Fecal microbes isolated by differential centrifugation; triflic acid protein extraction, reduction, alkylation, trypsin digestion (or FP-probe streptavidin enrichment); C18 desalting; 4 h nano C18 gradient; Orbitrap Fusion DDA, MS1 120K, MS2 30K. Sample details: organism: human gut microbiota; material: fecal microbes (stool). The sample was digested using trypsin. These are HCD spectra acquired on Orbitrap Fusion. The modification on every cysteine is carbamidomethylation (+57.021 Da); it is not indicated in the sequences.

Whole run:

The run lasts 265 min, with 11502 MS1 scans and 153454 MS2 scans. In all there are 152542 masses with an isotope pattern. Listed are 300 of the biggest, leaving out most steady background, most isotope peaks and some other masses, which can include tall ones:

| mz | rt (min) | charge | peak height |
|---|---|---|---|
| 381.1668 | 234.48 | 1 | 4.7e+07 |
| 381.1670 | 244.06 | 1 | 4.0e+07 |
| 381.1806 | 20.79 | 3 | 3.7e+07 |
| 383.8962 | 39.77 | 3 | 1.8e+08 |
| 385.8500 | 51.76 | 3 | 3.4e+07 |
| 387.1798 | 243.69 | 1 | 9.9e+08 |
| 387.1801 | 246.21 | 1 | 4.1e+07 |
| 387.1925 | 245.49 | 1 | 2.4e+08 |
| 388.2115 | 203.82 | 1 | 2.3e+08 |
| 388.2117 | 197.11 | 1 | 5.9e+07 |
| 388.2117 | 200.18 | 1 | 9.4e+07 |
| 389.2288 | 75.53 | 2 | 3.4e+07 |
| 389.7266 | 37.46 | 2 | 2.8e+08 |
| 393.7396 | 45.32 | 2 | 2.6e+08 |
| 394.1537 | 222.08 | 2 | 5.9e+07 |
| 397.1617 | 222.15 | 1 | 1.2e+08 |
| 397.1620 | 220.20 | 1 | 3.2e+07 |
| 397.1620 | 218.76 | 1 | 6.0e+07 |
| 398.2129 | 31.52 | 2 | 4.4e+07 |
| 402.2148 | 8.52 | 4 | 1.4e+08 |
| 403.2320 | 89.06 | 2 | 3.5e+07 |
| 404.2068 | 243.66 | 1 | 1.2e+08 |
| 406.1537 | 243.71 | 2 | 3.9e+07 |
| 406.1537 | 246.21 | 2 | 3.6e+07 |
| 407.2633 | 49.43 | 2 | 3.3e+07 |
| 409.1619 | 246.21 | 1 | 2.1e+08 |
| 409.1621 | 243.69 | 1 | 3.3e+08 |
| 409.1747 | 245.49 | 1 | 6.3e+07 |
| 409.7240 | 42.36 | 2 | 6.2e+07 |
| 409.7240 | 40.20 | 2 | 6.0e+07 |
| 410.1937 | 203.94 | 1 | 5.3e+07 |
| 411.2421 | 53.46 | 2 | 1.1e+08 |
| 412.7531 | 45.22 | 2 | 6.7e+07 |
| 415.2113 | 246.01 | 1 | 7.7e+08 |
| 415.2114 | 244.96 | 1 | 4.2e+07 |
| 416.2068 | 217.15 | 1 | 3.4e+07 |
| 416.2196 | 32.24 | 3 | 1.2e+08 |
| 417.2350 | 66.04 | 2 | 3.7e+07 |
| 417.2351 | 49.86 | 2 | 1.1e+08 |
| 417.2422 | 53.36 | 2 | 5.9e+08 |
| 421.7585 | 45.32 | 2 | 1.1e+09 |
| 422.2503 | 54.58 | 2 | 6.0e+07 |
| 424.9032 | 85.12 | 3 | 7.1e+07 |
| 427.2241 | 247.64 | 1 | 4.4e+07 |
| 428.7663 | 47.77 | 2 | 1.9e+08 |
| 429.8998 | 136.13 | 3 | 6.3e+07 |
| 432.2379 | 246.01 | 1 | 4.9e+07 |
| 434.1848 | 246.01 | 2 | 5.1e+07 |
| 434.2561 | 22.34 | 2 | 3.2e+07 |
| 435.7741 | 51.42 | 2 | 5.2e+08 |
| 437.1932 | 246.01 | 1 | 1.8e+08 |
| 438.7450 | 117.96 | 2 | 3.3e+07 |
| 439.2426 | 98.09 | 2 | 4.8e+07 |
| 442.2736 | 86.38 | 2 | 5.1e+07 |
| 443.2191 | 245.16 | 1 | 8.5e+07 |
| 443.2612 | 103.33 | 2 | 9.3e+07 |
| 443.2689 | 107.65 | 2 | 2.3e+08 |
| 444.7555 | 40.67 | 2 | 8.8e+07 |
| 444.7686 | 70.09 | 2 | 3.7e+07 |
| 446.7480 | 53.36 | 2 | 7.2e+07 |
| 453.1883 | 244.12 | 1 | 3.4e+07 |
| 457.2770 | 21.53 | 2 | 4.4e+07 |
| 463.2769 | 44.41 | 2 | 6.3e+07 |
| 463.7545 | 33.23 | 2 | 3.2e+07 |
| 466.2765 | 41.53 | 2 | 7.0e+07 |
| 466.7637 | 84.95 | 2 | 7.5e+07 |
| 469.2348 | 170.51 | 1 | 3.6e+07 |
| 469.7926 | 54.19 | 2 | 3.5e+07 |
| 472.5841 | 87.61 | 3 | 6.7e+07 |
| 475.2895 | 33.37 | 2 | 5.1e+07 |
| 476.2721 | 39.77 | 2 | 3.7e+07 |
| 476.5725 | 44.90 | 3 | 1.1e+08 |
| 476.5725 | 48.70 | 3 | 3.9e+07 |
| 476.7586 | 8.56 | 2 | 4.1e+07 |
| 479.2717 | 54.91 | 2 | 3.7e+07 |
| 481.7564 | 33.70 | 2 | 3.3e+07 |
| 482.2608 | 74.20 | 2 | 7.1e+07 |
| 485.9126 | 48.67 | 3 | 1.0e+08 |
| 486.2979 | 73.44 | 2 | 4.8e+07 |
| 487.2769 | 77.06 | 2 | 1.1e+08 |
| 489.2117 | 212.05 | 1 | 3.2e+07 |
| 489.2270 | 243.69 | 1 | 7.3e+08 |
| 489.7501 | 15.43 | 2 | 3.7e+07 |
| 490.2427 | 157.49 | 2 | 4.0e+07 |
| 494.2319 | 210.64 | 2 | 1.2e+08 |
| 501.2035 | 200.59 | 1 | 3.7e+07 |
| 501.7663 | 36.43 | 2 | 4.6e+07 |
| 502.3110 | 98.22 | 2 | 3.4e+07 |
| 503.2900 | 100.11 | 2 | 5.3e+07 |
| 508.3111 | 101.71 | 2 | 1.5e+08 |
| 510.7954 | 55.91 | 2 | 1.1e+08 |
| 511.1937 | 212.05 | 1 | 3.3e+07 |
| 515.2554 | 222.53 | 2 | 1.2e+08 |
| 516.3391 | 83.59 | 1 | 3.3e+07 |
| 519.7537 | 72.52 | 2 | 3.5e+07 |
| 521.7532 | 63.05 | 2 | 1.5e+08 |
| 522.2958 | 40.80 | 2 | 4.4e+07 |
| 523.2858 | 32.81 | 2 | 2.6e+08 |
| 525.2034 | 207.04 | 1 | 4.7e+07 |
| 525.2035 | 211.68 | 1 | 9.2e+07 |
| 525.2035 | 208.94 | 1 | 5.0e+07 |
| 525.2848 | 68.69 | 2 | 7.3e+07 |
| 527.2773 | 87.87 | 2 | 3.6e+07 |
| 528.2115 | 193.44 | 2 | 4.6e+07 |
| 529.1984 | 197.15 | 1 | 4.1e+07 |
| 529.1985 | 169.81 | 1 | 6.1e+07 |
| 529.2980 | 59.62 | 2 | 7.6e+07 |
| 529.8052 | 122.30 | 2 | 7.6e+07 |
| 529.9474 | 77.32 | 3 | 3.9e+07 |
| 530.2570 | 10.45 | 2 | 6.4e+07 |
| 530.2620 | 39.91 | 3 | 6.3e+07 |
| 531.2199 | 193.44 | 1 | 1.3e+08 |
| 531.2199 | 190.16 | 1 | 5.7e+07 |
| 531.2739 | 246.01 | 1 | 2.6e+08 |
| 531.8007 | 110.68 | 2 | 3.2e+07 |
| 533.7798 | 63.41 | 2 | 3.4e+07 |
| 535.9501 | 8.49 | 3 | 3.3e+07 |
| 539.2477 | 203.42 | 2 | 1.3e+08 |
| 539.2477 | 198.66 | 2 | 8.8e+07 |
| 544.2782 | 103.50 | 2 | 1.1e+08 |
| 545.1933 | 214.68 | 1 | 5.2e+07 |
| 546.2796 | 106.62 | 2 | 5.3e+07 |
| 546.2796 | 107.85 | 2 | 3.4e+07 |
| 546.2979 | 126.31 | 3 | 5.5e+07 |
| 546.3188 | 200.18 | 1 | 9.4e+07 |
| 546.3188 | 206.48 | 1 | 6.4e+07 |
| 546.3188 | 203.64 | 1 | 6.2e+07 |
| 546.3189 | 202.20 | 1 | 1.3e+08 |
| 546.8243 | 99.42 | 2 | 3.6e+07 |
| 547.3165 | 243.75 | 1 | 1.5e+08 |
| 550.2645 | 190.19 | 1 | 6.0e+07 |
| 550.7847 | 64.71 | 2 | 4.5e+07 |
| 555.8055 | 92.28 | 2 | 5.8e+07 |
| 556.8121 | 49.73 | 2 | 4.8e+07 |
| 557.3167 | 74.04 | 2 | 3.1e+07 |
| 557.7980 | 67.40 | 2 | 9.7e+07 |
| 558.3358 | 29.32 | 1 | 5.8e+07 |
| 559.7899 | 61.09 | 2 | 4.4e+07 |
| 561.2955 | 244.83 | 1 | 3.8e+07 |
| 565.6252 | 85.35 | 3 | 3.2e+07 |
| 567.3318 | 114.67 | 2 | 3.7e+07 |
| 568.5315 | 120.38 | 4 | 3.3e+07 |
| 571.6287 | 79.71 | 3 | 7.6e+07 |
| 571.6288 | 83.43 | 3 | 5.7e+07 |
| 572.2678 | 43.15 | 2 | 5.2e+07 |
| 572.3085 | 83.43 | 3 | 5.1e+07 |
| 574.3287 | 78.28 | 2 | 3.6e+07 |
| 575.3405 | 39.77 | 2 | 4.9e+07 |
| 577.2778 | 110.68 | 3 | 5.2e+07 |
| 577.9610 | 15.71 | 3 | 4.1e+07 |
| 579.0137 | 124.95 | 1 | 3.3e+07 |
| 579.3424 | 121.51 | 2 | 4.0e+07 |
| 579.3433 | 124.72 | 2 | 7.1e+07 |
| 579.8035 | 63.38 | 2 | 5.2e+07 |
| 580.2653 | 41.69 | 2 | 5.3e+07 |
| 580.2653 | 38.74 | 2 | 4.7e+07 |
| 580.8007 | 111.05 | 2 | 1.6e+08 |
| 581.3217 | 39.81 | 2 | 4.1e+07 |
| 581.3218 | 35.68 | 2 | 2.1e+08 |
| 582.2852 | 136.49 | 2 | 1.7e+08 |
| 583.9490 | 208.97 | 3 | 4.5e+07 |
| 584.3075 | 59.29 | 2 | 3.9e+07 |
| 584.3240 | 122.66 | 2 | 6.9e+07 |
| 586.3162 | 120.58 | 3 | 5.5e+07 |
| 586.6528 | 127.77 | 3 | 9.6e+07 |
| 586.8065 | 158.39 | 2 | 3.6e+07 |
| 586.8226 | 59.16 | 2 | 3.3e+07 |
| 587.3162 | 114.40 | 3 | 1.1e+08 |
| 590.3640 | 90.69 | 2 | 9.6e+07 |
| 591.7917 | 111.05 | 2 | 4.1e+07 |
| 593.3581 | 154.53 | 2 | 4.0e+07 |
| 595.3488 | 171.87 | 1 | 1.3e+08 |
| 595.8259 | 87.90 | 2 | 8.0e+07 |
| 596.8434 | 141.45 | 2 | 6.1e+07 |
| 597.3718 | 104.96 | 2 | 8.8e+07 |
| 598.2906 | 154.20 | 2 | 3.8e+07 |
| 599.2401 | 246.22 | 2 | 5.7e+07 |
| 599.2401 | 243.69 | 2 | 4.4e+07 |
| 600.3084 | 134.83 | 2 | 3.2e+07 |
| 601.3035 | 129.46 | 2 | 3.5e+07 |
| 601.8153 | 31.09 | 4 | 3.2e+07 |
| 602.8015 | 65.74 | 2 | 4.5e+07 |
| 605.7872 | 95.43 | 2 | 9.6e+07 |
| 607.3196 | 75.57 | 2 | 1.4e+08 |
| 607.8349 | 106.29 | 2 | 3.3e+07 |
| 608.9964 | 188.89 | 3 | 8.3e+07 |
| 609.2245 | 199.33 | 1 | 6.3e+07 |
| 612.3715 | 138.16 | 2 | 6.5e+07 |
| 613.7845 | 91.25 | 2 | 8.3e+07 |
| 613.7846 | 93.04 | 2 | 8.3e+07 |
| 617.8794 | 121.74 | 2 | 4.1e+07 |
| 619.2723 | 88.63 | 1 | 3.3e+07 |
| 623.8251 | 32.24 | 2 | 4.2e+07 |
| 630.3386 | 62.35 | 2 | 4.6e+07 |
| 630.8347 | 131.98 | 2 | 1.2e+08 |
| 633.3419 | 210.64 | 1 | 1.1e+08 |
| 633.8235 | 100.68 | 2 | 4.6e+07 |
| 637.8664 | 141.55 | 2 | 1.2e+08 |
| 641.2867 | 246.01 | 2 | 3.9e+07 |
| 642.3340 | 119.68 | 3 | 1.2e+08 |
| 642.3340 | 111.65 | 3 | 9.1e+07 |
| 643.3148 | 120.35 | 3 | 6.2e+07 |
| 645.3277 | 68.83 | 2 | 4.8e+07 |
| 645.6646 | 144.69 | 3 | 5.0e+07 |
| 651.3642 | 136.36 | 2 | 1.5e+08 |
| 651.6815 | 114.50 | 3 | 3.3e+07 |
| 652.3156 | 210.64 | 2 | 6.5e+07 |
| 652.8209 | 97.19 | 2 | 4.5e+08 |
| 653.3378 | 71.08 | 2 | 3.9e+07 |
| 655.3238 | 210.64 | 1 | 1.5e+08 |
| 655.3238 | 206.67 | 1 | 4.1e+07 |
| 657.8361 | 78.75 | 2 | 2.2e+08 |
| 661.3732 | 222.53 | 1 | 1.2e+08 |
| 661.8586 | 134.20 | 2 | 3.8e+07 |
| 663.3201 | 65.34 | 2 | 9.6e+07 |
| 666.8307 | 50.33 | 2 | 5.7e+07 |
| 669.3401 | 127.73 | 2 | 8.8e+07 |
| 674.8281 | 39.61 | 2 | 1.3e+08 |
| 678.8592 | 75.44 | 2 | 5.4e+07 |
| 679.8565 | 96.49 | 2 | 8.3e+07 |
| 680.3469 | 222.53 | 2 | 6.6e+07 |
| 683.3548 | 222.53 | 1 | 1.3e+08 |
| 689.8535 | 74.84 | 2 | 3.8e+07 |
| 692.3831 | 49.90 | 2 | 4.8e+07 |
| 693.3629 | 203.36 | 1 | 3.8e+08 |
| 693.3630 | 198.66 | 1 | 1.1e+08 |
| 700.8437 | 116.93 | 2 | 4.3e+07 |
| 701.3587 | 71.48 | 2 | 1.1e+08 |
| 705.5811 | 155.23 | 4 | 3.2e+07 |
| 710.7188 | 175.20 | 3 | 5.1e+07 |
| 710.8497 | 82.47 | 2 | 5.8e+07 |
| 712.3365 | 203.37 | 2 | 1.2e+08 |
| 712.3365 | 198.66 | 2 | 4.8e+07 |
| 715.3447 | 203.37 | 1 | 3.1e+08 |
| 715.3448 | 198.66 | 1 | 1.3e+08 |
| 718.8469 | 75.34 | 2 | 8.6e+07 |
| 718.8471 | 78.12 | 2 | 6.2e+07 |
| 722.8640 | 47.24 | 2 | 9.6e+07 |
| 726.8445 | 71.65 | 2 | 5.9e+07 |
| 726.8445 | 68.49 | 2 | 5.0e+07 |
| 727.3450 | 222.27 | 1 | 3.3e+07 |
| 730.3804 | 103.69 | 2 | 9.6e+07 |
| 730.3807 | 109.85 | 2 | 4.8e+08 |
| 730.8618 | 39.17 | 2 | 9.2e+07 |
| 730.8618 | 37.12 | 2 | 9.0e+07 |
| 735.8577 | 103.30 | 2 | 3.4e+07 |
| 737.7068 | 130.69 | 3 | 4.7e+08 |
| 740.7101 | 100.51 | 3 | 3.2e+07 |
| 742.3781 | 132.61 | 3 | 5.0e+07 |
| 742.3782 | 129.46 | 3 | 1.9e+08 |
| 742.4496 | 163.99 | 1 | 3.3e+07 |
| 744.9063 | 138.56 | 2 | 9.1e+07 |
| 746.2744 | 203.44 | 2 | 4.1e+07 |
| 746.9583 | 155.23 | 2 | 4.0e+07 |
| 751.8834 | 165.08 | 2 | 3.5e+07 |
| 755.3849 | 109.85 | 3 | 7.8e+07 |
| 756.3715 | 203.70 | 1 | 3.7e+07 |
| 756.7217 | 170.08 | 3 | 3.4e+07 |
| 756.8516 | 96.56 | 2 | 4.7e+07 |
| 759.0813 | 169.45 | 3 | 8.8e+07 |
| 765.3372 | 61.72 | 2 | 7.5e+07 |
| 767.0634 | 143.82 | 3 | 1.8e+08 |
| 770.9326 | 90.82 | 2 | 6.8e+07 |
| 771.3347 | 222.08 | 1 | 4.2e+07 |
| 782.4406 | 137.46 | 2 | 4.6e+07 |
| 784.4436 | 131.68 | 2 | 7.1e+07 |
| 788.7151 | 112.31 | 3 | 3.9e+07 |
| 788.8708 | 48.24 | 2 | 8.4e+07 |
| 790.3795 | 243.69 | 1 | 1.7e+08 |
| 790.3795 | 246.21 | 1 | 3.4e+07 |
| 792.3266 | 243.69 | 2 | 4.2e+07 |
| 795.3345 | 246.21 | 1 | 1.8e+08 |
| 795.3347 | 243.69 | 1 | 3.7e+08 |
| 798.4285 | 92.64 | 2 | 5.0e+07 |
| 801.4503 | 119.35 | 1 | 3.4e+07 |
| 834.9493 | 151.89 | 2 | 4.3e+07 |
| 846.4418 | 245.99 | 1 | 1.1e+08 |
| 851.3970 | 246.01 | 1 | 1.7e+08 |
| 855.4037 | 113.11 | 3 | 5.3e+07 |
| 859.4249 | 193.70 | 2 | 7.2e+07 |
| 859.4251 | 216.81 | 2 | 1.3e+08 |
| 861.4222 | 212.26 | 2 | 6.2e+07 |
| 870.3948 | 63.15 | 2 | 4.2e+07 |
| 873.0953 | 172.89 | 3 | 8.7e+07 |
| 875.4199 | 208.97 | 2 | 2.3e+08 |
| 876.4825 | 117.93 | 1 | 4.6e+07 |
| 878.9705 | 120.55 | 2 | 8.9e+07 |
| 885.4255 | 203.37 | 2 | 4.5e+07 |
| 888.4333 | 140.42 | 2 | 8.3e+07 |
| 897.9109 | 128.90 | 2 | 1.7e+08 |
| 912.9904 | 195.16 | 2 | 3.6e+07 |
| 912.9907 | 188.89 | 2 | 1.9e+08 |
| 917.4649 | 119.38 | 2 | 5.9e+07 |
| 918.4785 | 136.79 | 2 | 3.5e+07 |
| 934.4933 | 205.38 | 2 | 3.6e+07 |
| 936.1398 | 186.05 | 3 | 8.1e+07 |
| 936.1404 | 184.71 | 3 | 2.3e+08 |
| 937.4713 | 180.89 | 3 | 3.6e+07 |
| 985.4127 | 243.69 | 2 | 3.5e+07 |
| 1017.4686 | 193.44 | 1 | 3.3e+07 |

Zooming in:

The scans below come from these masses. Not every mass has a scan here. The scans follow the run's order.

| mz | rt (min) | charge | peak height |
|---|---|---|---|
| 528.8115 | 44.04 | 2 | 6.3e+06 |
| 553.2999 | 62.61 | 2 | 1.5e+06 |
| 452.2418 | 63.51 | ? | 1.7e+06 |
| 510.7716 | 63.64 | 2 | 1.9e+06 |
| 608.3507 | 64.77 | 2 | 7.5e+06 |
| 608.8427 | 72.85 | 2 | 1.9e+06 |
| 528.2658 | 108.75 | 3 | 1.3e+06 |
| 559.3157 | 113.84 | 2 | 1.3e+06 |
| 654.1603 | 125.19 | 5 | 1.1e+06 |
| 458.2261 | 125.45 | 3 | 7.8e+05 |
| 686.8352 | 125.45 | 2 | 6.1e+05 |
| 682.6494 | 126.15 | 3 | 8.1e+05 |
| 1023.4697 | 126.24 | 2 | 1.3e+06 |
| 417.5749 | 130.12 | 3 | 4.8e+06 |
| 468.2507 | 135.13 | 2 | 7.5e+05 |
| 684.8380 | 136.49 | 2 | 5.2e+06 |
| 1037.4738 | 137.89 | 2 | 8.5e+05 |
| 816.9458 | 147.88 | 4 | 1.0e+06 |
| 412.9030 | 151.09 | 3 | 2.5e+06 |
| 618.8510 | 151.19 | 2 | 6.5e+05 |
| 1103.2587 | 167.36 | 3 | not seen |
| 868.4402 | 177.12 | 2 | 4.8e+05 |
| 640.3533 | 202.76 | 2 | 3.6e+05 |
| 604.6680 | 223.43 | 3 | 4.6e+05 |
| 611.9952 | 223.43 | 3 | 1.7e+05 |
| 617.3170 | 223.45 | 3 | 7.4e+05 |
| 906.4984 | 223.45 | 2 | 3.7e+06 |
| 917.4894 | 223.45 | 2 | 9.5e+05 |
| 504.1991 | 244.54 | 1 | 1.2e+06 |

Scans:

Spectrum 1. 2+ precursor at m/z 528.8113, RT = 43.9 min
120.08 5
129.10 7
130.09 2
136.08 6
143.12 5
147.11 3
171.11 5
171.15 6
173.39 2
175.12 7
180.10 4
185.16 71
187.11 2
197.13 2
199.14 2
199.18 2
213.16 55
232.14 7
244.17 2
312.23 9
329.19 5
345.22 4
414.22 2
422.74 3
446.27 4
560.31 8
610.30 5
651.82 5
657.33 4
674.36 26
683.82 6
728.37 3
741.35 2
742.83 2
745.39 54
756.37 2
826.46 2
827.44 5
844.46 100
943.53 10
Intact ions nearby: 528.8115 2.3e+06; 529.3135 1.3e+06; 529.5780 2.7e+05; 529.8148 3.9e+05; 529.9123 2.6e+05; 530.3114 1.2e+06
Annotation:
175.12  y1
232.14  y2
345.22  y3
446.27  y4
560.31  y5
674.36  y6
745.39  y7
844.46  y8
422.74  y8^2+
943.53  y9
213.16  b2
312.23  b3
657.33  y6-NH3
728.37  y7-NH3
826.46  y8-H2O
827.44  y8-NH3
414.22  y8-NH3^2+
185.16  a2
143.12  internal VA-CO
171.11  internal VA
171.15  internal VV-CO
199.14  internal VV
Peptide: IVVANNTIGR [confident]

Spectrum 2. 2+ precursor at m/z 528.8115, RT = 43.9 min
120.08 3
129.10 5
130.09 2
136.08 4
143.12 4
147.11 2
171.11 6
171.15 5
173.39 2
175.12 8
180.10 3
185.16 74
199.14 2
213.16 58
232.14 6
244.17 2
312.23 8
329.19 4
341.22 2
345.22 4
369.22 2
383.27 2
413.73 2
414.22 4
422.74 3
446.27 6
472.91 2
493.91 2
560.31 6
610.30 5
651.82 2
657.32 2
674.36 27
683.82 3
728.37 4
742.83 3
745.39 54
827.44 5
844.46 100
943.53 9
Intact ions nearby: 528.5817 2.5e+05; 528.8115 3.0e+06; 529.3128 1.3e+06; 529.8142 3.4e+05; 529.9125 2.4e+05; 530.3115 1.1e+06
The same precursor as scan 1 and at about the same time. Recurring here: that scan's y3, y4, y5, y6, y7, y8, y8^2+ and y9.
Annotation:
175.12  y1
232.14  y2
345.22  y3
446.27  y4
560.31  y5
674.36  y6
745.39  y7
844.46  y8
422.74  y8^2+
943.53  y9
213.16  b2
312.23  b3
383.27  b4
728.37  y7-NH3
827.44  y8-NH3
413.73  y8-H2O^2+
414.22  y8-NH3^2+
185.16  a2
143.12  internal VA-CO
171.11  internal VA
171.15  internal VV-CO
199.14  internal VV
Peptide: IVVANNTIGR [confident]

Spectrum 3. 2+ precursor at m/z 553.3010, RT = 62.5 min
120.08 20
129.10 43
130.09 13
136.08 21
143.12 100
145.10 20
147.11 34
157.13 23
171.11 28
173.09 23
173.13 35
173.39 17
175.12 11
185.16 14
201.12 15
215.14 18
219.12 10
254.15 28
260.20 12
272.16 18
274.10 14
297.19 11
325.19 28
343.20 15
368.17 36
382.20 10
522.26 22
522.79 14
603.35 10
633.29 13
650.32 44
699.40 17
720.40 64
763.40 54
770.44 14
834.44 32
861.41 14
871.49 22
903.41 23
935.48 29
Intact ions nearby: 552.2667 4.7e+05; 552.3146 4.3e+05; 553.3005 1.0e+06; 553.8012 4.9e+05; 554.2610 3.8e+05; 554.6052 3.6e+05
Annotation:
147.11  y1
260.20  y2
522.26  y4
650.32  y5
763.40  y6
382.20  y6^2+
834.44  y7
935.48  y8
171.11  b2
272.16  b3
343.20  b4
129.10  y1-H2O
130.09  y1-NH3
633.29  y5-NH3
699.40  y6-CH4SO
770.44  y7-CH4SO
871.49  y8-CH4SO
254.15  b3-H2O
325.19  b4-H2O
143.12  a2
145.10  internal TA-CO
173.09  internal TA
215.14  internal IT
Peptide: GITAIQM[Oxidation]DIK [confident]

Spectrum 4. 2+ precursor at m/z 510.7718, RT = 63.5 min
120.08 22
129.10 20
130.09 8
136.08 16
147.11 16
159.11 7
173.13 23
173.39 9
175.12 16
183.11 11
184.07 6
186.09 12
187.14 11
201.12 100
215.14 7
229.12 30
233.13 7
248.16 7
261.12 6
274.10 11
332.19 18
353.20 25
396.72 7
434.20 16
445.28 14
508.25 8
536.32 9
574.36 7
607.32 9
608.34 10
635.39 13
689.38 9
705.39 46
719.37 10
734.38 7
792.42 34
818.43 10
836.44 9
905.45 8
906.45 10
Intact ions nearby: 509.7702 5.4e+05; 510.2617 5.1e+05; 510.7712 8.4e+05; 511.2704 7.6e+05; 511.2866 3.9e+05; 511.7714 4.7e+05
Annotation:
147.11  y1
332.19  y3
445.28  y4
608.34  y5
705.39  y6
353.20  y6^2+
792.42  y7
396.72  y7^2+
229.12  b2
129.10  y1-H2O
130.09  y1-NH3
201.12  a2
186.09  internal GQ
261.12  internal PY
136.08  imm. Y
Peptide: DLSPYIGQK [fairly confident]

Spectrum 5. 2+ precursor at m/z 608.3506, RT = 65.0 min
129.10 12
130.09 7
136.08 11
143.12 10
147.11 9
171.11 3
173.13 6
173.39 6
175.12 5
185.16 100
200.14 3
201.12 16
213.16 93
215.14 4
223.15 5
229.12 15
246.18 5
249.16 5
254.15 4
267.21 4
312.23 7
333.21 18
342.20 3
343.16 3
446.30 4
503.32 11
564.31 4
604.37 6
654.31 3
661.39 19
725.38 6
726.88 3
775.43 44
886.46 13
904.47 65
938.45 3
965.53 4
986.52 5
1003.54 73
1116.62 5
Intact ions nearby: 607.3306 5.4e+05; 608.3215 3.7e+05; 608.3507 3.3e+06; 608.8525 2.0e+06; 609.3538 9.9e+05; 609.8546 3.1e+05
Annotation:
147.11  y1
246.18  y2
333.21  y3
446.30  y4
503.32  y5
604.37  y6
661.39  y7
775.43  y8
904.47  y9
1003.54  y10
1116.62  y11
213.16  b2
312.23  b3
129.10  y1-H2O
130.09  y1-NH3
886.46  y9-H2O
986.52  y10-NH3
185.16  a2
143.12  internal GI-CO
171.11  internal GI
173.13  internal IS-CO
201.12  internal IS
229.12  internal VE
342.20  internal LVE
343.16  internal VEN
Peptide: VLVENGTGISVK [confident]

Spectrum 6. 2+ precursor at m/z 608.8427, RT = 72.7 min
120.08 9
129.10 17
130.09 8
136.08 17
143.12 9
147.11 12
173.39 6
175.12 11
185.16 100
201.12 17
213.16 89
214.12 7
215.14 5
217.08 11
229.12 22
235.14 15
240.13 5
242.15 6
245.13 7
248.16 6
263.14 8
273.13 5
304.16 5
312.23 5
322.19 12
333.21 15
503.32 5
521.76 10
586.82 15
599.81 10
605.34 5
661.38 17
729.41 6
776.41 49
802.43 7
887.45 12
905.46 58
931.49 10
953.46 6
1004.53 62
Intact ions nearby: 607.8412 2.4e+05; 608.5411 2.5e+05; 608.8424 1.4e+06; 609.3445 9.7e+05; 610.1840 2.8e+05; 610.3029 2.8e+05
Against scan 5, the neutral mass is about 0.98 Da heavier. Recurring here: that scan's b2, b3, y1, y3, y5 and y7. Shifted by that mass: that scan's y8 to 776.41, y9 to 905.46, y10 to 1004.53.
Annotation:
147.11  y1
333.21  y3
503.32  y5
661.38  y7
776.41  y8
905.46  y9
1004.53  y10
213.16  b2
312.23  b3
129.10  y1-H2O
130.09  y1-NH3
887.45  y9-H2O
185.16  a2
201.12  internal IS
229.12  internal VE
Peptide: VLVEN[Deamidated]GTGISVK [confident]

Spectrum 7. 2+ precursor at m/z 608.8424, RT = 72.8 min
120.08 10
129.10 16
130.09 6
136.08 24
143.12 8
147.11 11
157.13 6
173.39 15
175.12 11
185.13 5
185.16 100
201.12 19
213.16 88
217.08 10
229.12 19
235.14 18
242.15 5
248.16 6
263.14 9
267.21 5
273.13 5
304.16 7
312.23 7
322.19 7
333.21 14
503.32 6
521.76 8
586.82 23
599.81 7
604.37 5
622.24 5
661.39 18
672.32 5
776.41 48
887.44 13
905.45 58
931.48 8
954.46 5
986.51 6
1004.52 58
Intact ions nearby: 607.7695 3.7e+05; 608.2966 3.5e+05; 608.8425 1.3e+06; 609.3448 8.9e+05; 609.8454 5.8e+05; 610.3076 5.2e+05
Same precursor as scan 6 and at about the same time. Shared peaks include that scan's b3, y1, y3, y5, y7, y8, y9 and y10.
Annotation:
147.11  y1
333.21  y3
503.32  y5
604.37  y6
661.39  y7
776.41  y8
905.45  y9
1004.52  y10
213.16  b2
312.23  b3
129.10  y1-H2O
130.09  y1-NH3
887.44  y9-H2O
986.51  y10-H2O
185.16  a2
201.12  internal IS
229.12  internal VE
Peptide: VLVEN[Deamidated]GTGISVK [confident]

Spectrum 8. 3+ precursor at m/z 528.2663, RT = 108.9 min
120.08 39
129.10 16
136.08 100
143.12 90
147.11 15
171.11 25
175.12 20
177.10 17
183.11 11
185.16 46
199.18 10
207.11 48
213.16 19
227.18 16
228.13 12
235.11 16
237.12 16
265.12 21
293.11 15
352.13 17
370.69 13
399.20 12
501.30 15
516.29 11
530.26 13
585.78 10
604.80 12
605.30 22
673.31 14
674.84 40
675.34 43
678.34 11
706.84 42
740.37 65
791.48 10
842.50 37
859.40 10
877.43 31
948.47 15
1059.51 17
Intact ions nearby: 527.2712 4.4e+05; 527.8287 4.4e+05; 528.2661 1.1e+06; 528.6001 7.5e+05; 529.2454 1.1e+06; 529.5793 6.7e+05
Annotation:
175.12  y1
740.37  y6
370.69  y6^2+
877.43  y7
948.47  y8
604.80  y10^2+
678.34  y11^2+
706.84  y12^2+
171.11  b2
228.13  b3
674.84  y12-CH4SO^2+
143.12  a2
352.13  internal GFM[Oxidation]
120.08  imm. F
136.08  imm. Y
675.34  y12-CH4SO^2+ M+1
Peptide: AVGFM[Oxidation]LAHPYGFTR [confident]

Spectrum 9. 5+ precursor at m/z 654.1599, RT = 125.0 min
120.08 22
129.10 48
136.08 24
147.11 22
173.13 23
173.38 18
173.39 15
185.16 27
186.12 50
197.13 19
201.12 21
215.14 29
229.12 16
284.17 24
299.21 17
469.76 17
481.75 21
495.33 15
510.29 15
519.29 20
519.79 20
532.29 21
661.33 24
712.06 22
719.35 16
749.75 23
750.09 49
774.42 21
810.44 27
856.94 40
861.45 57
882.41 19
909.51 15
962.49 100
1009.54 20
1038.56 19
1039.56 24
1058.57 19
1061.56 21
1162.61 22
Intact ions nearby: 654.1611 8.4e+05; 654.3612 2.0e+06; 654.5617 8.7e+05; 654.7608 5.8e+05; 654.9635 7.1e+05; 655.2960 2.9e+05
Annotation:
147.11  y1
284.17  y2
532.29  y4
661.33  y5
774.42  y6
861.45  y7
962.49  y8
481.75  y8^2+
1061.56  y9
1162.61  y10
1009.54  b10
129.10  y1-H2O
120.08  imm. F
Peptide: GQLAVNTPVEIVGIRPTQQTTVTSIETFHK with an M+2 precursor [fairly confident]

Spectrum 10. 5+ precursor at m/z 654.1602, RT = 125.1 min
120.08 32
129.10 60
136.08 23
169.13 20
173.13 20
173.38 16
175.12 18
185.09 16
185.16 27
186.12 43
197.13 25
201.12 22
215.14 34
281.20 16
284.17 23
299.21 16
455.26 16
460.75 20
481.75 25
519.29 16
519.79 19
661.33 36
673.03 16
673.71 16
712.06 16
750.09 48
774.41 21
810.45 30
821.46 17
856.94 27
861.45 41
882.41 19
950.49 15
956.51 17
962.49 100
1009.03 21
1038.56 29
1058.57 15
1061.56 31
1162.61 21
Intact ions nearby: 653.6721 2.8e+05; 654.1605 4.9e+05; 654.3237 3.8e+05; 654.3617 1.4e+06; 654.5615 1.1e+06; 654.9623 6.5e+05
Annotation:
284.17  y2
661.33  y5
774.41  y6
861.45  y7
962.49  y8
481.75  y8^2+
1061.56  y9
1162.61  y10
129.10  y1-H2O
120.08  imm. F
Peptide: GQLAVNTPVEIVGIRPTQQTTVTSIETFHK with an M+2 precursor [tentative]

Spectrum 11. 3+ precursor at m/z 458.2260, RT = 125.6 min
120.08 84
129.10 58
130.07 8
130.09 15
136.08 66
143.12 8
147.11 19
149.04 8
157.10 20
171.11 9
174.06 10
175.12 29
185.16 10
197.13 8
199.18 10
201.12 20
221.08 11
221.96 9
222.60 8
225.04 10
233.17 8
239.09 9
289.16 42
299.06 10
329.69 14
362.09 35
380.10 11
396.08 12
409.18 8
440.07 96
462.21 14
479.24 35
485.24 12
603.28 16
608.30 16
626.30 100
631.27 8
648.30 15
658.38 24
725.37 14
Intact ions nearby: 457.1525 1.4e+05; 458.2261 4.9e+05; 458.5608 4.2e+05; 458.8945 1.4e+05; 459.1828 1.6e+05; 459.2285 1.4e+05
Annotation:
175.12  y1
289.16  y3
479.24  y4
626.30  y5
725.37  y6
171.11  b2
485.24  b5
648.30  b6
462.21  y4-NH3
631.27  b6-NH3
143.12  a2
120.08  imm. F
136.08  imm. Y
Peptide: LGAENYVFW[Trp->Kynurenin]GGR [fairly confident]

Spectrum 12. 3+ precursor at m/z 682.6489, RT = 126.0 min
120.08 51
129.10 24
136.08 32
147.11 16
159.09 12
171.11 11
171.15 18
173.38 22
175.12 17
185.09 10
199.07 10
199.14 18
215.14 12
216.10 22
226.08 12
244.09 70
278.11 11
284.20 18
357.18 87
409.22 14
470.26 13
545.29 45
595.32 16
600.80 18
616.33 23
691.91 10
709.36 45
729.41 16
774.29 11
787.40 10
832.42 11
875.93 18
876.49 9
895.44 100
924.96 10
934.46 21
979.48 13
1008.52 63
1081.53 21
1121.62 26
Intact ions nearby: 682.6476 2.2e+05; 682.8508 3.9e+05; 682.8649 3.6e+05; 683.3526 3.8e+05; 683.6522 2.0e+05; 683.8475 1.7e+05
Annotation:
147.11  y1
545.29  y5
616.33  y6
729.41  y7
876.49  y8
278.11  b2
129.10  y1-H2O
120.08  imm. F
136.08  imm. Y
Peptide: NYTPYEGDETFLAPATEK [fairly confident]

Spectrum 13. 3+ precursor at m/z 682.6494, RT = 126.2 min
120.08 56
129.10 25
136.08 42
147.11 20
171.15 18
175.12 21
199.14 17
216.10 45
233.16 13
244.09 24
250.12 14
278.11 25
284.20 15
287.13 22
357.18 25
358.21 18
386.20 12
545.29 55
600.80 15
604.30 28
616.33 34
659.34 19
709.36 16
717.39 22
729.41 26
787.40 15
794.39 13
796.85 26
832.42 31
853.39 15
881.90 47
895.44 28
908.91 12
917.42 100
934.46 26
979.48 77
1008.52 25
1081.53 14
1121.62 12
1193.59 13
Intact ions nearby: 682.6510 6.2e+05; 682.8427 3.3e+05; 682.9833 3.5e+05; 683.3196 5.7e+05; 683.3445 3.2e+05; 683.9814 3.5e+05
Same precursor as scan 12 and at about the same time. Recurring here: that scan's b2, y1, y5, y6 and y7.
Annotation:
147.11  y1
545.29  y5
616.33  y6
729.41  y7
278.11  b2
129.10  y1-H2O
250.12  a2
120.08  imm. F
136.08  imm. Y
Peptide: NYTPYEGDETFLAPATEK [fairly confident]

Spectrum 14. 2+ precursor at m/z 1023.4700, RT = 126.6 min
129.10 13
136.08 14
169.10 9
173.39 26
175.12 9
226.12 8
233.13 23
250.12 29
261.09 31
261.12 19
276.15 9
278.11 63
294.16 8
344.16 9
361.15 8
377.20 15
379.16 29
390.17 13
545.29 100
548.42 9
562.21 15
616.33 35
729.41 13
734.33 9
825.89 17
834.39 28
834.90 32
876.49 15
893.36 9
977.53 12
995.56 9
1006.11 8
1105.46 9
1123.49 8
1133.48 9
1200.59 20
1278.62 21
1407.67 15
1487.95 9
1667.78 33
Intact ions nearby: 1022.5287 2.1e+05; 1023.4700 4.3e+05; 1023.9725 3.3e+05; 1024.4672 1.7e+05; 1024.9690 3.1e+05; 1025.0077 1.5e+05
The same neutral mass as scan 12, in a different charge state. The peaks in common include scan 12's b2, y5, y6, y7 and y8.
Annotation:
276.15  y2
377.20  y3
545.29  y5
616.33  y6
729.41  y7
876.49  y8
977.53  y9
1278.62  y12
1407.67  y13
1667.78  y15
834.39  y15^2+
278.11  b2
379.16  b3
129.10  y1-H2O
825.89  y15-NH3^2+
261.09  b2-NH3
361.15  b3-H2O
250.12  a2
169.10  internal AP
233.13  internal PY-CO
261.12  internal PY
390.17  internal PYE
562.21  internal PYEGD
136.08  imm. Y
834.90  y15^2+ M+1
Peptide: NYTPYEGDETFLAPATEK [confident]

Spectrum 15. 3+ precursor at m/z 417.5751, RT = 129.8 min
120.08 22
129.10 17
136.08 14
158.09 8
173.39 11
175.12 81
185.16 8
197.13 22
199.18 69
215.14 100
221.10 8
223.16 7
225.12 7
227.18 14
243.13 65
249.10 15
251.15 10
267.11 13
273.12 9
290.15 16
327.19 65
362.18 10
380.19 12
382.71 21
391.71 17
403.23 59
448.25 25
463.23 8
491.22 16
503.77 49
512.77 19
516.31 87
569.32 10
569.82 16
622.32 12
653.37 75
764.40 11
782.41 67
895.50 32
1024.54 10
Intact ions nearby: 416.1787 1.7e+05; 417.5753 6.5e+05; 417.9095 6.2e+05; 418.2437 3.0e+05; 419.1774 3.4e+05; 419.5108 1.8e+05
Annotation: none made
Peptide: unidentified

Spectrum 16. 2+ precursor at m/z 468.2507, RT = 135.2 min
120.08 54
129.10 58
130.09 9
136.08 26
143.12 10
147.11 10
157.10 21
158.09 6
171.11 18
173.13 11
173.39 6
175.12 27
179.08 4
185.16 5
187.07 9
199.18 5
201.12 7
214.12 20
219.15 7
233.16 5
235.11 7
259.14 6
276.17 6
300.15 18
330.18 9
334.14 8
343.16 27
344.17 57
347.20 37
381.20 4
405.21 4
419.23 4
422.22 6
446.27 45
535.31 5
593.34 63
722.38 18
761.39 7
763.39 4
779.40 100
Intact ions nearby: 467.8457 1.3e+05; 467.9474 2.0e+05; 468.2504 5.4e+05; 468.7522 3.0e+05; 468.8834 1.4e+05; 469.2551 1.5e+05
Annotation:
175.12  y1
276.17  y2
347.20  y3
446.27  y4
593.34  y5
722.38  y6
779.40  y7
157.10  b1
214.12  b2
343.16  b3
761.39  b7
158.09  y1-NH3
259.14  y2-NH3
330.18  y3-NH3
381.20  y7-H2O^2+
129.10  a1
143.12  internal VA-CO
171.11  internal VA
187.07  internal GE
334.14  internal GEF
419.23  internal FVAT
120.08  imm. F
Peptide: [Carbamyl]-LGEFVATR [fairly confident]

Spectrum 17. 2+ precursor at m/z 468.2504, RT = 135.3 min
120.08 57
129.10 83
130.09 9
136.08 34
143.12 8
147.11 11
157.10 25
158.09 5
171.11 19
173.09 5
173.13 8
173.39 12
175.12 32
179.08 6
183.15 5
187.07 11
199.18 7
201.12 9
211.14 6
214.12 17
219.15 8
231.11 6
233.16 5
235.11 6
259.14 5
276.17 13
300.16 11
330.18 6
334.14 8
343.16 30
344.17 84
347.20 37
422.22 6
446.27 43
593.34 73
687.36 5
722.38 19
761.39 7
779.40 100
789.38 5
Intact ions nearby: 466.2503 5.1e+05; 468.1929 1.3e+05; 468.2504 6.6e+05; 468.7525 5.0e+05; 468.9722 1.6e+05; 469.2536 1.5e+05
The same precursor as scan 16 and at about the same time. Shared peaks include that scan's b3, y1, y2, y3, y4, y5, y6 and y7.
Annotation:
175.12  y1
276.17  y2
347.20  y3
446.27  y4
593.34  y5
722.38  y6
779.40  y7
157.10  b1
214.12  b2
343.16  b3
158.09  y1-NH3
259.14  y2-NH3
330.18  y3-NH3
129.10  a1
143.12  internal VA-CO
171.11  internal VA
173.09  internal AT
187.07  internal GE
334.14  internal GEF
120.08  imm. F
Peptide: [Carbamyl]-LGEFVATR [fairly confident]

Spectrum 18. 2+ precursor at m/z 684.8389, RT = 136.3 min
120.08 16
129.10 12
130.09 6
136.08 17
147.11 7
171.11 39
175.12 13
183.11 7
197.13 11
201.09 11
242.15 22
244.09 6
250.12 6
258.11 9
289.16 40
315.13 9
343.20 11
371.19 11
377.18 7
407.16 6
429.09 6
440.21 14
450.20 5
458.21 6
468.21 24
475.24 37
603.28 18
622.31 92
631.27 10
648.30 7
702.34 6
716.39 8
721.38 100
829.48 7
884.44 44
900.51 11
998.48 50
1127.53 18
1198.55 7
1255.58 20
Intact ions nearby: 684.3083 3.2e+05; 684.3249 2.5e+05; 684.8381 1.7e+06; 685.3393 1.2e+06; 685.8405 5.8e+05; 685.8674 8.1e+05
Compared with scan 11, the neutral mass is about 3.99 Da lighter. Shared peaks include scan 11's b2, b6, y1 and y3. Moved by the same mass: scan 11's y4 to 475.24, y5 to 622.31, y6 to 721.38.
Annotation:
175.12  y1
289.16  y3
475.24  y4
622.31  y5
721.38  y6
884.44  y7
998.48  y8
1127.53  y9
1255.58  y11
171.11  b2
242.15  b3
371.19  b4
648.30  b6
458.21  y4-NH3
468.21  b5-NH3
631.27  b6-NH3
343.20  a4
201.09  internal AE
244.09  internal EN
258.11  internal GAE
315.13  internal AEN
377.18  internal NYV
407.16  internal ENY
120.08  imm. F
136.08  imm. Y
Peptide: LGAENYVFWGGR [confident]

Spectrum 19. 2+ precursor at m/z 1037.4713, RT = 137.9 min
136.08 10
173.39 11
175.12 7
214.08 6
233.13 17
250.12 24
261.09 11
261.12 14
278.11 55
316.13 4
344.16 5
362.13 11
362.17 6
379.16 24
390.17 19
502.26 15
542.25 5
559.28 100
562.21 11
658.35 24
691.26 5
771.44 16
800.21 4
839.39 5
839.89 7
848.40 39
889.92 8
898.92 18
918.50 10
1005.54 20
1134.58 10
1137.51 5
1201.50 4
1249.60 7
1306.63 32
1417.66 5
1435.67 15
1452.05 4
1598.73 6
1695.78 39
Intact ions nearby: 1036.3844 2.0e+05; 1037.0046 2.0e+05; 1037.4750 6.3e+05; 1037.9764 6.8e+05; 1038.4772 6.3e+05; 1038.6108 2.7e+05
Annotation:
1005.54  y9
1134.58  y10
1249.60  y11
1306.63  y12
1435.67  y13
1695.78  y15
848.40  y15^2+
898.92  y16^2+
278.11  b2
379.16  b3
1598.73  b14
559.28  y10-NH3^2+
1417.66  y13-H2O
839.39  y15-H2O^2+
839.89  y15-NH3^2+
889.92  y16-H2O^2+
261.09  b2-NH3
362.13  b3-NH3
250.12  a2
233.13  internal PY-CO
261.12  internal PY
362.17  internal YTP
390.17  internal PYE
691.26  internal PYEGDE
136.08  imm. Y
Peptide: NYTPYEGDETFLAPAT[Formyl]EK [doubtful]; NYTPYEGDET[Formyl]FLAPATEK [doubtful]

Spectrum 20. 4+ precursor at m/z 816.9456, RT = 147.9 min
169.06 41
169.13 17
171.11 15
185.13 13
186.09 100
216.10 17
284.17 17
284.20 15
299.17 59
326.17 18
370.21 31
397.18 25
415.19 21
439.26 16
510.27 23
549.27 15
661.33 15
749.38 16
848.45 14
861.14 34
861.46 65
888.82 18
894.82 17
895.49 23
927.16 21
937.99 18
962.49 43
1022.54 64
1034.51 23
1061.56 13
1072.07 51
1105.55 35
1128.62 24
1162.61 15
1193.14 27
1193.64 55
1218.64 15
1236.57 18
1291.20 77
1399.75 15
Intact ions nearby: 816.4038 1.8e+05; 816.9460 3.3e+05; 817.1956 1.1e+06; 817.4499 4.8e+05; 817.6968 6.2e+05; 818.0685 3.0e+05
Annotation:
284.17  y2
661.33  y5
962.49  y8
1061.56  y9
1162.61  y10
1022.54  y18^2+
1072.07  y19^2+
1128.62  y20^2+
1193.14  y21^2+
1291.20  y23^2+
861.14  y23^3+
894.82  y24^3+
186.09  b2
299.17  b3
370.21  b4
169.06  b2-NH3
171.11  internal AV
185.13  internal LA
216.10  internal NT
284.20  internal LAV
326.17  internal PVE
439.26  internal PVEI
861.46  y23^3+ M+1
1193.64  y21^2+ M+1
Peptide: GQLAVNTPVEIVGIRPTQQTTVTSIETFHK [fairly confident]

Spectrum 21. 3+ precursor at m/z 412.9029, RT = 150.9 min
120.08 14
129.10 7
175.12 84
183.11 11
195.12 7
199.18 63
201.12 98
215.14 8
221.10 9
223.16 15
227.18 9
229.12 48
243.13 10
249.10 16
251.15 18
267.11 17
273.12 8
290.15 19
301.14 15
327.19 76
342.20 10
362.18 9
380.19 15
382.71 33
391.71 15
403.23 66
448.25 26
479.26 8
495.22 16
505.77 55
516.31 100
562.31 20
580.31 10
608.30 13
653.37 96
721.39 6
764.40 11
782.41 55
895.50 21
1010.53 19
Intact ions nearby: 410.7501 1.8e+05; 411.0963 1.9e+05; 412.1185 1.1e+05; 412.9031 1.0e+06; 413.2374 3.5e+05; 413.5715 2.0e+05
Annotation:
175.12  y1
290.15  y2
403.23  y3
516.31  y4
653.37  y5
327.19  y5^2+
782.41  y6
391.71  y6^2+
895.50  y7
448.25  y7^2+
1010.53  y8
505.77  y8^2+
562.31  y9^2+
227.18  b2
342.20  b3
721.39  b6
273.12  y2-NH3
764.40  y6-H2O
382.71  y6-H2O^2+
199.18  a2
201.12  internal LD-CO
215.14  internal IE-CO
223.16  internal HL-CO
229.12  internal LD
243.13  internal IE
249.10  internal EH-H2O
251.15  internal HL
267.11  internal EH
362.18  internal IEH-H2O
380.19  internal IEH
479.26  internal HLLD
495.22  internal DIEH
Peptide: ILDIEHLLDR [confident]

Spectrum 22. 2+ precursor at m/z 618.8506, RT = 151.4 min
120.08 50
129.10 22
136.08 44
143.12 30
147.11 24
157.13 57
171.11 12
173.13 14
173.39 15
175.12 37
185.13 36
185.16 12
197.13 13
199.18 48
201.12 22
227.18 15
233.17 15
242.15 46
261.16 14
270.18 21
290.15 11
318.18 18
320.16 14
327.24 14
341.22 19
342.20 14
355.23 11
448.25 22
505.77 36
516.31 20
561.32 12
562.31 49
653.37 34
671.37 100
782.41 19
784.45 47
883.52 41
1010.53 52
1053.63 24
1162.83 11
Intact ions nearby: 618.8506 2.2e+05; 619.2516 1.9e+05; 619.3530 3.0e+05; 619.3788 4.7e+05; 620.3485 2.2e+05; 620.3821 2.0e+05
Same neutral mass as scan 21, in a different charge state and at about the same time. Recurring here: that scan's y2, y4, y5, y6, y7^2+, y8, y8^2+ and y9^2+.
Annotation:
175.12  y1
290.15  y2
516.31  y4
653.37  y5
782.41  y6
448.25  y7^2+
1010.53  y8
505.77  y8^2+
562.31  y9^2+
227.18  b2
342.20  b3
199.18  a2
Peptide: ILDIEHLLDR [confident]

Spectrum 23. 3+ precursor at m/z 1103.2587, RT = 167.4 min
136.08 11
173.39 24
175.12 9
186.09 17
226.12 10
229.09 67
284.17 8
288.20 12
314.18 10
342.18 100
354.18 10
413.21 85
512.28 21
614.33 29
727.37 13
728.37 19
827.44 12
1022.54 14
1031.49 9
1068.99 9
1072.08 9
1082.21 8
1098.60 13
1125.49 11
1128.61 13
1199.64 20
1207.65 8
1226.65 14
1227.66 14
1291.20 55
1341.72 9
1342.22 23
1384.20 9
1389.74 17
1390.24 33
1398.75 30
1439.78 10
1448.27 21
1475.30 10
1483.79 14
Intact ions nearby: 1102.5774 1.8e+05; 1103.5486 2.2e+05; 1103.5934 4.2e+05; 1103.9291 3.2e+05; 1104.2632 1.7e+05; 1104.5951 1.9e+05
Annotation:
284.17  y2
1022.54  y18^2+
1072.08  y19^2+
1291.20  y23^2+
1341.72  y24^2+
1398.75  y25^2+
1448.27  y26^2+
1483.79  y27^2+
229.09  b2
342.18  b3
413.21  b4
512.28  b5
727.37  b7
1389.74  y25-H2O^2+
1390.24  y25-NH3^2+
1439.78  y26-NH3^2+
314.18  a3
1342.22  y24^2+ M+1
Peptide: [Carbamyl]-GQLAVNTPVEIVGIRPTQQTTVTSIETFHK [tentative]

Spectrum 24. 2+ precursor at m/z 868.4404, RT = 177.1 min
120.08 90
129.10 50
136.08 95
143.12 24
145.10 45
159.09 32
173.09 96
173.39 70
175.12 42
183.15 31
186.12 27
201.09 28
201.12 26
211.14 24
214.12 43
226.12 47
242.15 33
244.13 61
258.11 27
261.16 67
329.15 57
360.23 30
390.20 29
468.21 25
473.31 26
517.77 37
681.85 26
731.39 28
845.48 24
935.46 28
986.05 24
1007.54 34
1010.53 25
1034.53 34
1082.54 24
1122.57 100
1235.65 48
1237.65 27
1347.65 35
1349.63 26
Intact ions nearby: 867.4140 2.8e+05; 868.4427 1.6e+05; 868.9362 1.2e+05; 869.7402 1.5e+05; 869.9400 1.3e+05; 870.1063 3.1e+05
Annotation:
261.16  y2
360.23  y3
473.31  y4
731.39  y6
1007.54  y8
1122.57  y9
1235.65  y10
173.09  b2
244.13  b3
129.10  y1-H2O
226.12  b3-H2O
145.10  a2
186.12  internal VN-CO
201.09  internal AE
214.12  internal VN
242.15  internal QI
258.11  internal EQ
329.15  internal AEQ
136.08  imm. Y
Peptide: TAAEQIDYLEELVNK [confident]

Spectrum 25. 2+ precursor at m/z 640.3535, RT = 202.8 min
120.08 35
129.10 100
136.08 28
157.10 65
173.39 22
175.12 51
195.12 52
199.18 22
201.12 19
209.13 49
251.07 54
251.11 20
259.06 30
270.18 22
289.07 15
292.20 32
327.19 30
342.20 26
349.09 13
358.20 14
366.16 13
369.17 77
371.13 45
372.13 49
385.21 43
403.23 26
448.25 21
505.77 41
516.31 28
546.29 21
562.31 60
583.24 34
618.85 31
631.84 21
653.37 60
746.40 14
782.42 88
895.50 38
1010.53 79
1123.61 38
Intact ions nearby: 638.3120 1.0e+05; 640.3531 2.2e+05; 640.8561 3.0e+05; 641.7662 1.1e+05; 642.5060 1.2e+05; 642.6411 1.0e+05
Compared with scan 21, the neutral mass is about 43.01 Da heavier. Recurring here: that scan's y5, y5^2+, y6, y7, y7^2+, y8, y8^2+ and y9^2+. Shifted by that mass: that scan's b2 to 270.18, b3 to 385.21.
Annotation:
175.12  y1
403.23  y3
516.31  y4
653.37  y5
327.19  y5^2+
782.42  y6
895.50  y7
448.25  y7^2+
1010.53  y8
505.77  y8^2+
1123.61  y9
562.31  y9^2+
157.10  b1
270.18  b2
385.21  b3
129.10  a1
631.84  precursor-NH3^2+
342.20  internal LDI
Peptide: [Carbamyl]-ILDIEHLLDR [fairly confident]

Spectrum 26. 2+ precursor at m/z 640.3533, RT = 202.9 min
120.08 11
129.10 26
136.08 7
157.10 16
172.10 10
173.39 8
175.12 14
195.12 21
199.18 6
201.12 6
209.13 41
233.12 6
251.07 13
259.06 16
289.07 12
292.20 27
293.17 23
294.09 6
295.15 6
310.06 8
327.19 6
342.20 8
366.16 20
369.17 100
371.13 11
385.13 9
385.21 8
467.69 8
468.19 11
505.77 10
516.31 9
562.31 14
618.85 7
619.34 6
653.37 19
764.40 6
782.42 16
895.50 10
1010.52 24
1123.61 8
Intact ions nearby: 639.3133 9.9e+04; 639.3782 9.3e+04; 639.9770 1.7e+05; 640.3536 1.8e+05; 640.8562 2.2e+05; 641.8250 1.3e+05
Same precursor as scan 25 and at about the same time. The peaks in common include that scan's y5, y5^2+, y6, y7, y8, y8^2+, y9 and y9^2+.
Annotation:
175.12  y1
516.31  y4
653.37  y5
327.19  y5^2+
782.42  y6
895.50  y7
1010.52  y8
505.77  y8^2+
1123.61  y9
562.31  y9^2+
157.10  b1
385.21  b3
764.40  b6
129.10  a1
342.20  internal LDI
Peptide: [Carbamyl]-ILDIEHLLDR [fairly confident]

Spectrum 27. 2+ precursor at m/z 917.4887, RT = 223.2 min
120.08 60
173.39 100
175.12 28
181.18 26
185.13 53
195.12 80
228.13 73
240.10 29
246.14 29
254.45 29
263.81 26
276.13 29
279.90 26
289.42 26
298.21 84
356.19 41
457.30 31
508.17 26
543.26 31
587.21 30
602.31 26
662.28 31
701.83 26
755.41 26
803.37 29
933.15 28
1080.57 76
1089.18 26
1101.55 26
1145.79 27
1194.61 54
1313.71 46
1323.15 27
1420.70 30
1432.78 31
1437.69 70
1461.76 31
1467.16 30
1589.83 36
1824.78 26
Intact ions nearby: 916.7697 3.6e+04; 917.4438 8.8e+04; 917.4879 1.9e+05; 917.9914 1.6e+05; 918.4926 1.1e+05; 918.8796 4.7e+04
Annotation:
246.14  y2
1080.57  y9
1194.61  y10
1437.69  y12
185.13  b2
298.21  b3
1101.55  b10
1313.71  b12
228.13  y2-H2O
356.19  y3-H2O
120.08  imm. F
Peptide: LALVNENPLDVLFQQV with a sodium ion in place of a proton (+21.982 Da) (unlocalised) [fairly confident]

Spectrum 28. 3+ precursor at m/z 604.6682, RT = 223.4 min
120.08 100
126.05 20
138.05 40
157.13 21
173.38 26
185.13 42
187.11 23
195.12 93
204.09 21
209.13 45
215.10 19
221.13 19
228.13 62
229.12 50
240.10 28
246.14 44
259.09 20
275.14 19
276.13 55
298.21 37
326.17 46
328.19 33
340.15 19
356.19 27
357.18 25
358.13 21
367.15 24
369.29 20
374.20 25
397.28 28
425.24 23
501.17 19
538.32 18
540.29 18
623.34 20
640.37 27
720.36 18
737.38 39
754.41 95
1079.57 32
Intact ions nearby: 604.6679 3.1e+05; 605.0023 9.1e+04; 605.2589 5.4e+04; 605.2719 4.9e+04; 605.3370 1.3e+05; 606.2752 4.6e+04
Against scan 27, the neutral mass is about 21.98 Da lighter. The peaks in common include scan 27's b2, b3 and y2. Moved by the same mass: scan 27's b10 to 1079.57.
Annotation:
246.14  y2
374.20  y3
185.13  b2
298.21  b3
397.28  b4
640.37  b6
754.41  b7
1079.57  b10
228.13  y2-H2O
229.12  y2-NH3
356.19  y3-H2O
357.18  y3-NH3
623.34  b6-NH3
737.38  b7-NH3
157.13  a2
369.29  a4
187.11  internal DV-CO
215.10  internal DV
276.13  internal FQ
326.17  internal PLD
328.19  internal LDV
358.13  internal NEN
425.24  internal PLDV
538.32  internal PLDVL
120.08  imm. F
Peptide: LALVNENPLDVLFQQV [confident]

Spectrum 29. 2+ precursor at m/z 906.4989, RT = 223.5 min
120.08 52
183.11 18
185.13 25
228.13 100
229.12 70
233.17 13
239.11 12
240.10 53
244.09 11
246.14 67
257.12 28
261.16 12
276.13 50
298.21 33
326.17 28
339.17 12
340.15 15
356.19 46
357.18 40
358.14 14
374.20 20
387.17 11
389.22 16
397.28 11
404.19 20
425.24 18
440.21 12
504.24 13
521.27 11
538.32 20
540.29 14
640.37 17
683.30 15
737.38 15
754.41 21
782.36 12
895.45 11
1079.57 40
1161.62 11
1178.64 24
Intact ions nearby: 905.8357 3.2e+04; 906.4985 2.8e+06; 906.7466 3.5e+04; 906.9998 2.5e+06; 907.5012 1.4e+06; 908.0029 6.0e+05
The same neutral mass as scan 28, in a different charge state and at about the same time. Shared peaks include that scan's b2, b3, b4, b6, b7, b10, y2 and y3.
Annotation:
246.14  y2
374.20  y3
521.27  y4
185.13  b2
298.21  b3
397.28  b4
640.37  b6
754.41  b7
1079.57  b10
1178.64  b11
228.13  y2-H2O
229.12  y2-NH3
356.19  y3-H2O
357.18  y3-NH3
504.24  y4-NH3
737.38  b7-NH3
1161.62  b11-NH3
233.17  internal LF-CO
244.09  internal NE
257.12  internal QQ
261.16  internal LF
276.13  internal FQ
326.17  internal PLD
358.14  internal NEN
389.22  internal LFQ
404.19  internal FQQ
425.24  internal PLDV
440.21  internal NPLD
538.32  internal PLDVL
120.08  imm. F
Peptide: LALVNENPLDVLFQQV [confident]

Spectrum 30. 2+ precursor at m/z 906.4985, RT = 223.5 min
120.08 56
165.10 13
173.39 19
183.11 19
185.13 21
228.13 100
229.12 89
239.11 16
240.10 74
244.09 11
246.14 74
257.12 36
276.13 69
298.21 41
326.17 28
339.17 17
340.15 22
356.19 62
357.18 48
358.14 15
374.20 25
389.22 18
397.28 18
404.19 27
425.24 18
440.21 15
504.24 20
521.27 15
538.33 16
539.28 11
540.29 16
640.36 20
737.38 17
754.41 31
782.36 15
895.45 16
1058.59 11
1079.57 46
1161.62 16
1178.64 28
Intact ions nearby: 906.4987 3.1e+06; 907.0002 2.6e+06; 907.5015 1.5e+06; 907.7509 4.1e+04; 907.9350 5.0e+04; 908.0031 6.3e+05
The same neutral mass as scan 28, at another charge and at about the same time. The peaks in common include that scan's b2, b3, b4, b6, b7, b10, y2 and y3.
Annotation:
246.14  y2
374.20  y3
521.27  y4
1058.59  y9
185.13  b2
298.21  b3
397.28  b4
640.36  b6
754.41  b7
1079.57  b10
1178.64  b11
228.13  y2-H2O
229.12  y2-NH3
356.19  y3-H2O
357.18  y3-NH3
504.24  y4-NH3
737.38  b7-NH3
1161.62  b11-NH3
244.09  internal NE
257.12  internal QQ
276.13  internal FQ
326.17  internal PLD
358.14  internal NEN
389.22  internal LFQ
404.19  internal FQQ
425.24  internal PLDV
440.21  internal NPLD
538.33  internal PLDVL
120.08  imm. F
Peptide: LALVNENPLDVLFQQV [confident]

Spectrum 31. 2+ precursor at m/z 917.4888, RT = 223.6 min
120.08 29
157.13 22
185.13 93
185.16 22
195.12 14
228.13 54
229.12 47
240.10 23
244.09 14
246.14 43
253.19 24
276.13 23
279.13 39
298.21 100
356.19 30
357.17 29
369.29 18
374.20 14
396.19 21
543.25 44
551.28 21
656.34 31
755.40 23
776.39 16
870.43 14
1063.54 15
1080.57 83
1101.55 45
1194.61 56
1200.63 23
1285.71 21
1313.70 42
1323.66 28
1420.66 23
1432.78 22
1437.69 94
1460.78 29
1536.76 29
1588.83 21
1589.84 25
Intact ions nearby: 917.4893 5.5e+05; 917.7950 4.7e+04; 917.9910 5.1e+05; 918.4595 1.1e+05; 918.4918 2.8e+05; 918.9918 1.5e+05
The same precursor as scan 27 and at about the same time. The peaks in common include scan 27's b2, b3, b10, b12, y2, y9, y10 and y12.
Annotation:
246.14  y2
374.20  y3
870.43  y7
1080.57  y9
1194.61  y10
1323.66  y11
1437.69  y12
1536.76  y13
185.13  b2
298.21  b3
1101.55  b10
1200.63  b11
1313.70  b12
1460.78  b13
1588.83  b14
228.13  y2-H2O
229.12  y2-NH3
356.19  y3-H2O
357.17  y3-NH3
1063.54  y9-NH3
1420.66  y12-NH3
157.13  a2
1285.71  a12
1432.78  a13
244.09  internal NE
276.13  internal FQ
120.08  imm. F
1589.84  b14 M+1
Peptide: LALVNENPLDVLFQQV with a sodium ion in place of a proton (+21.982 Da); the site is not settled [fairly confident]

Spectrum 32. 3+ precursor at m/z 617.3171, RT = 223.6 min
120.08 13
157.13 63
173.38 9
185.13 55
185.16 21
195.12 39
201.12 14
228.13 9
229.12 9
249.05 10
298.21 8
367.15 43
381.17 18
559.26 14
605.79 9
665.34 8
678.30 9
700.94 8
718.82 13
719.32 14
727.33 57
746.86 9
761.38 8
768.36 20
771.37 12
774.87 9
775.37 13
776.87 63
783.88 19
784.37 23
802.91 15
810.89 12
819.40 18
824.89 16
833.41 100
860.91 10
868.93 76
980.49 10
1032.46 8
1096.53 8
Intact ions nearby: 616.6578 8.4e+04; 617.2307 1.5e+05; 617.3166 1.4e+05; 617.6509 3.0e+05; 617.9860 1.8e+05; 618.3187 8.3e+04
Annotation:
1096.53  y9
185.13  b2
298.21  b3
228.13  y2-H2O
229.12  y2-NH3
157.13  a2
120.08  imm. F
Peptide: LALVNENPLDVLFQQV + a calcium ion in place of two protons (+37.947 Da) (site open) [tentative]

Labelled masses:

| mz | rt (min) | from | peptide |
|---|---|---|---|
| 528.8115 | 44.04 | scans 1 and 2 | IVVANNTIGR |
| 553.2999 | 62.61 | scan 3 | GITAIQM[Oxidation]DIK |
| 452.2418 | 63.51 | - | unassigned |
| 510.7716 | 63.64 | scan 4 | DLSPYIGQK |
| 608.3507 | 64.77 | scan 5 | VLVENGTGISVK |
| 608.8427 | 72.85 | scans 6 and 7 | VLVEN[Deamidated]GTGISVK |
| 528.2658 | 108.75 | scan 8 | AVGFM[Oxidation]LAHPYGFTR |
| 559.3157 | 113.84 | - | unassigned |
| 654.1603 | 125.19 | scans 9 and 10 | GQLAVNTPVEIVGIRPTQQTTVTSIETFHK with an M+2 precursor |
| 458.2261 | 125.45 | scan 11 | LGAENYVFW[Trp->Kynurenin]GGR |
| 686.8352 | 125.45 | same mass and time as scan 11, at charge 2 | LGAENYVFW[Trp->Kynurenin]GGR |
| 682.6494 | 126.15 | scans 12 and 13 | NYTPYEGDETFLAPATEK |
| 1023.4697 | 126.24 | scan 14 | NYTPYEGDETFLAPATEK |
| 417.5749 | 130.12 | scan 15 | unassigned |
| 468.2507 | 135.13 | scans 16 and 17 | [Carbamyl]-LGEFVATR |
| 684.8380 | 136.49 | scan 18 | LGAENYVFWGGR |
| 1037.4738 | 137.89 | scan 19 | NYTPYEGDETFLAPAT[Formyl]EK (only a guess) |
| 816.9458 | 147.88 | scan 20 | GQLAVNTPVEIVGIRPTQQTTVTSIETFHK |
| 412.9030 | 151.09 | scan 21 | ILDIEHLLDR |
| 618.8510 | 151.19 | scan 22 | ILDIEHLLDR |
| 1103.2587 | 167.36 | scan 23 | [Carbamyl]-GQLAVNTPVEIVGIRPTQQTTVTSIETFHK (only a guess) |
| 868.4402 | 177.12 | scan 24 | TAAEQIDYLEELVNK |
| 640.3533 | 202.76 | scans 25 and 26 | [Carbamyl]-ILDIEHLLDR |
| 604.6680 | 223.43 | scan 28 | LALVNENPLDVLFQQV |
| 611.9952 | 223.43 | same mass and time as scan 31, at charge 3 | LALVNENPLDVLFQQV plus a sodium ion in place of a proton (+21.982 Da), site not determined |
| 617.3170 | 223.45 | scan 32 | LALVNENPLDVLFQQV with a calcium ion in place of two protons (+37.947 Da); the site is not settled (only a guess) |
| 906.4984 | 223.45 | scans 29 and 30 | LALVNENPLDVLFQQV |
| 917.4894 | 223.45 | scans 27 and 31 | LALVNENPLDVLFQQV with a sodium ion in place of a proton (+21.982 Da) (unlocalised) |
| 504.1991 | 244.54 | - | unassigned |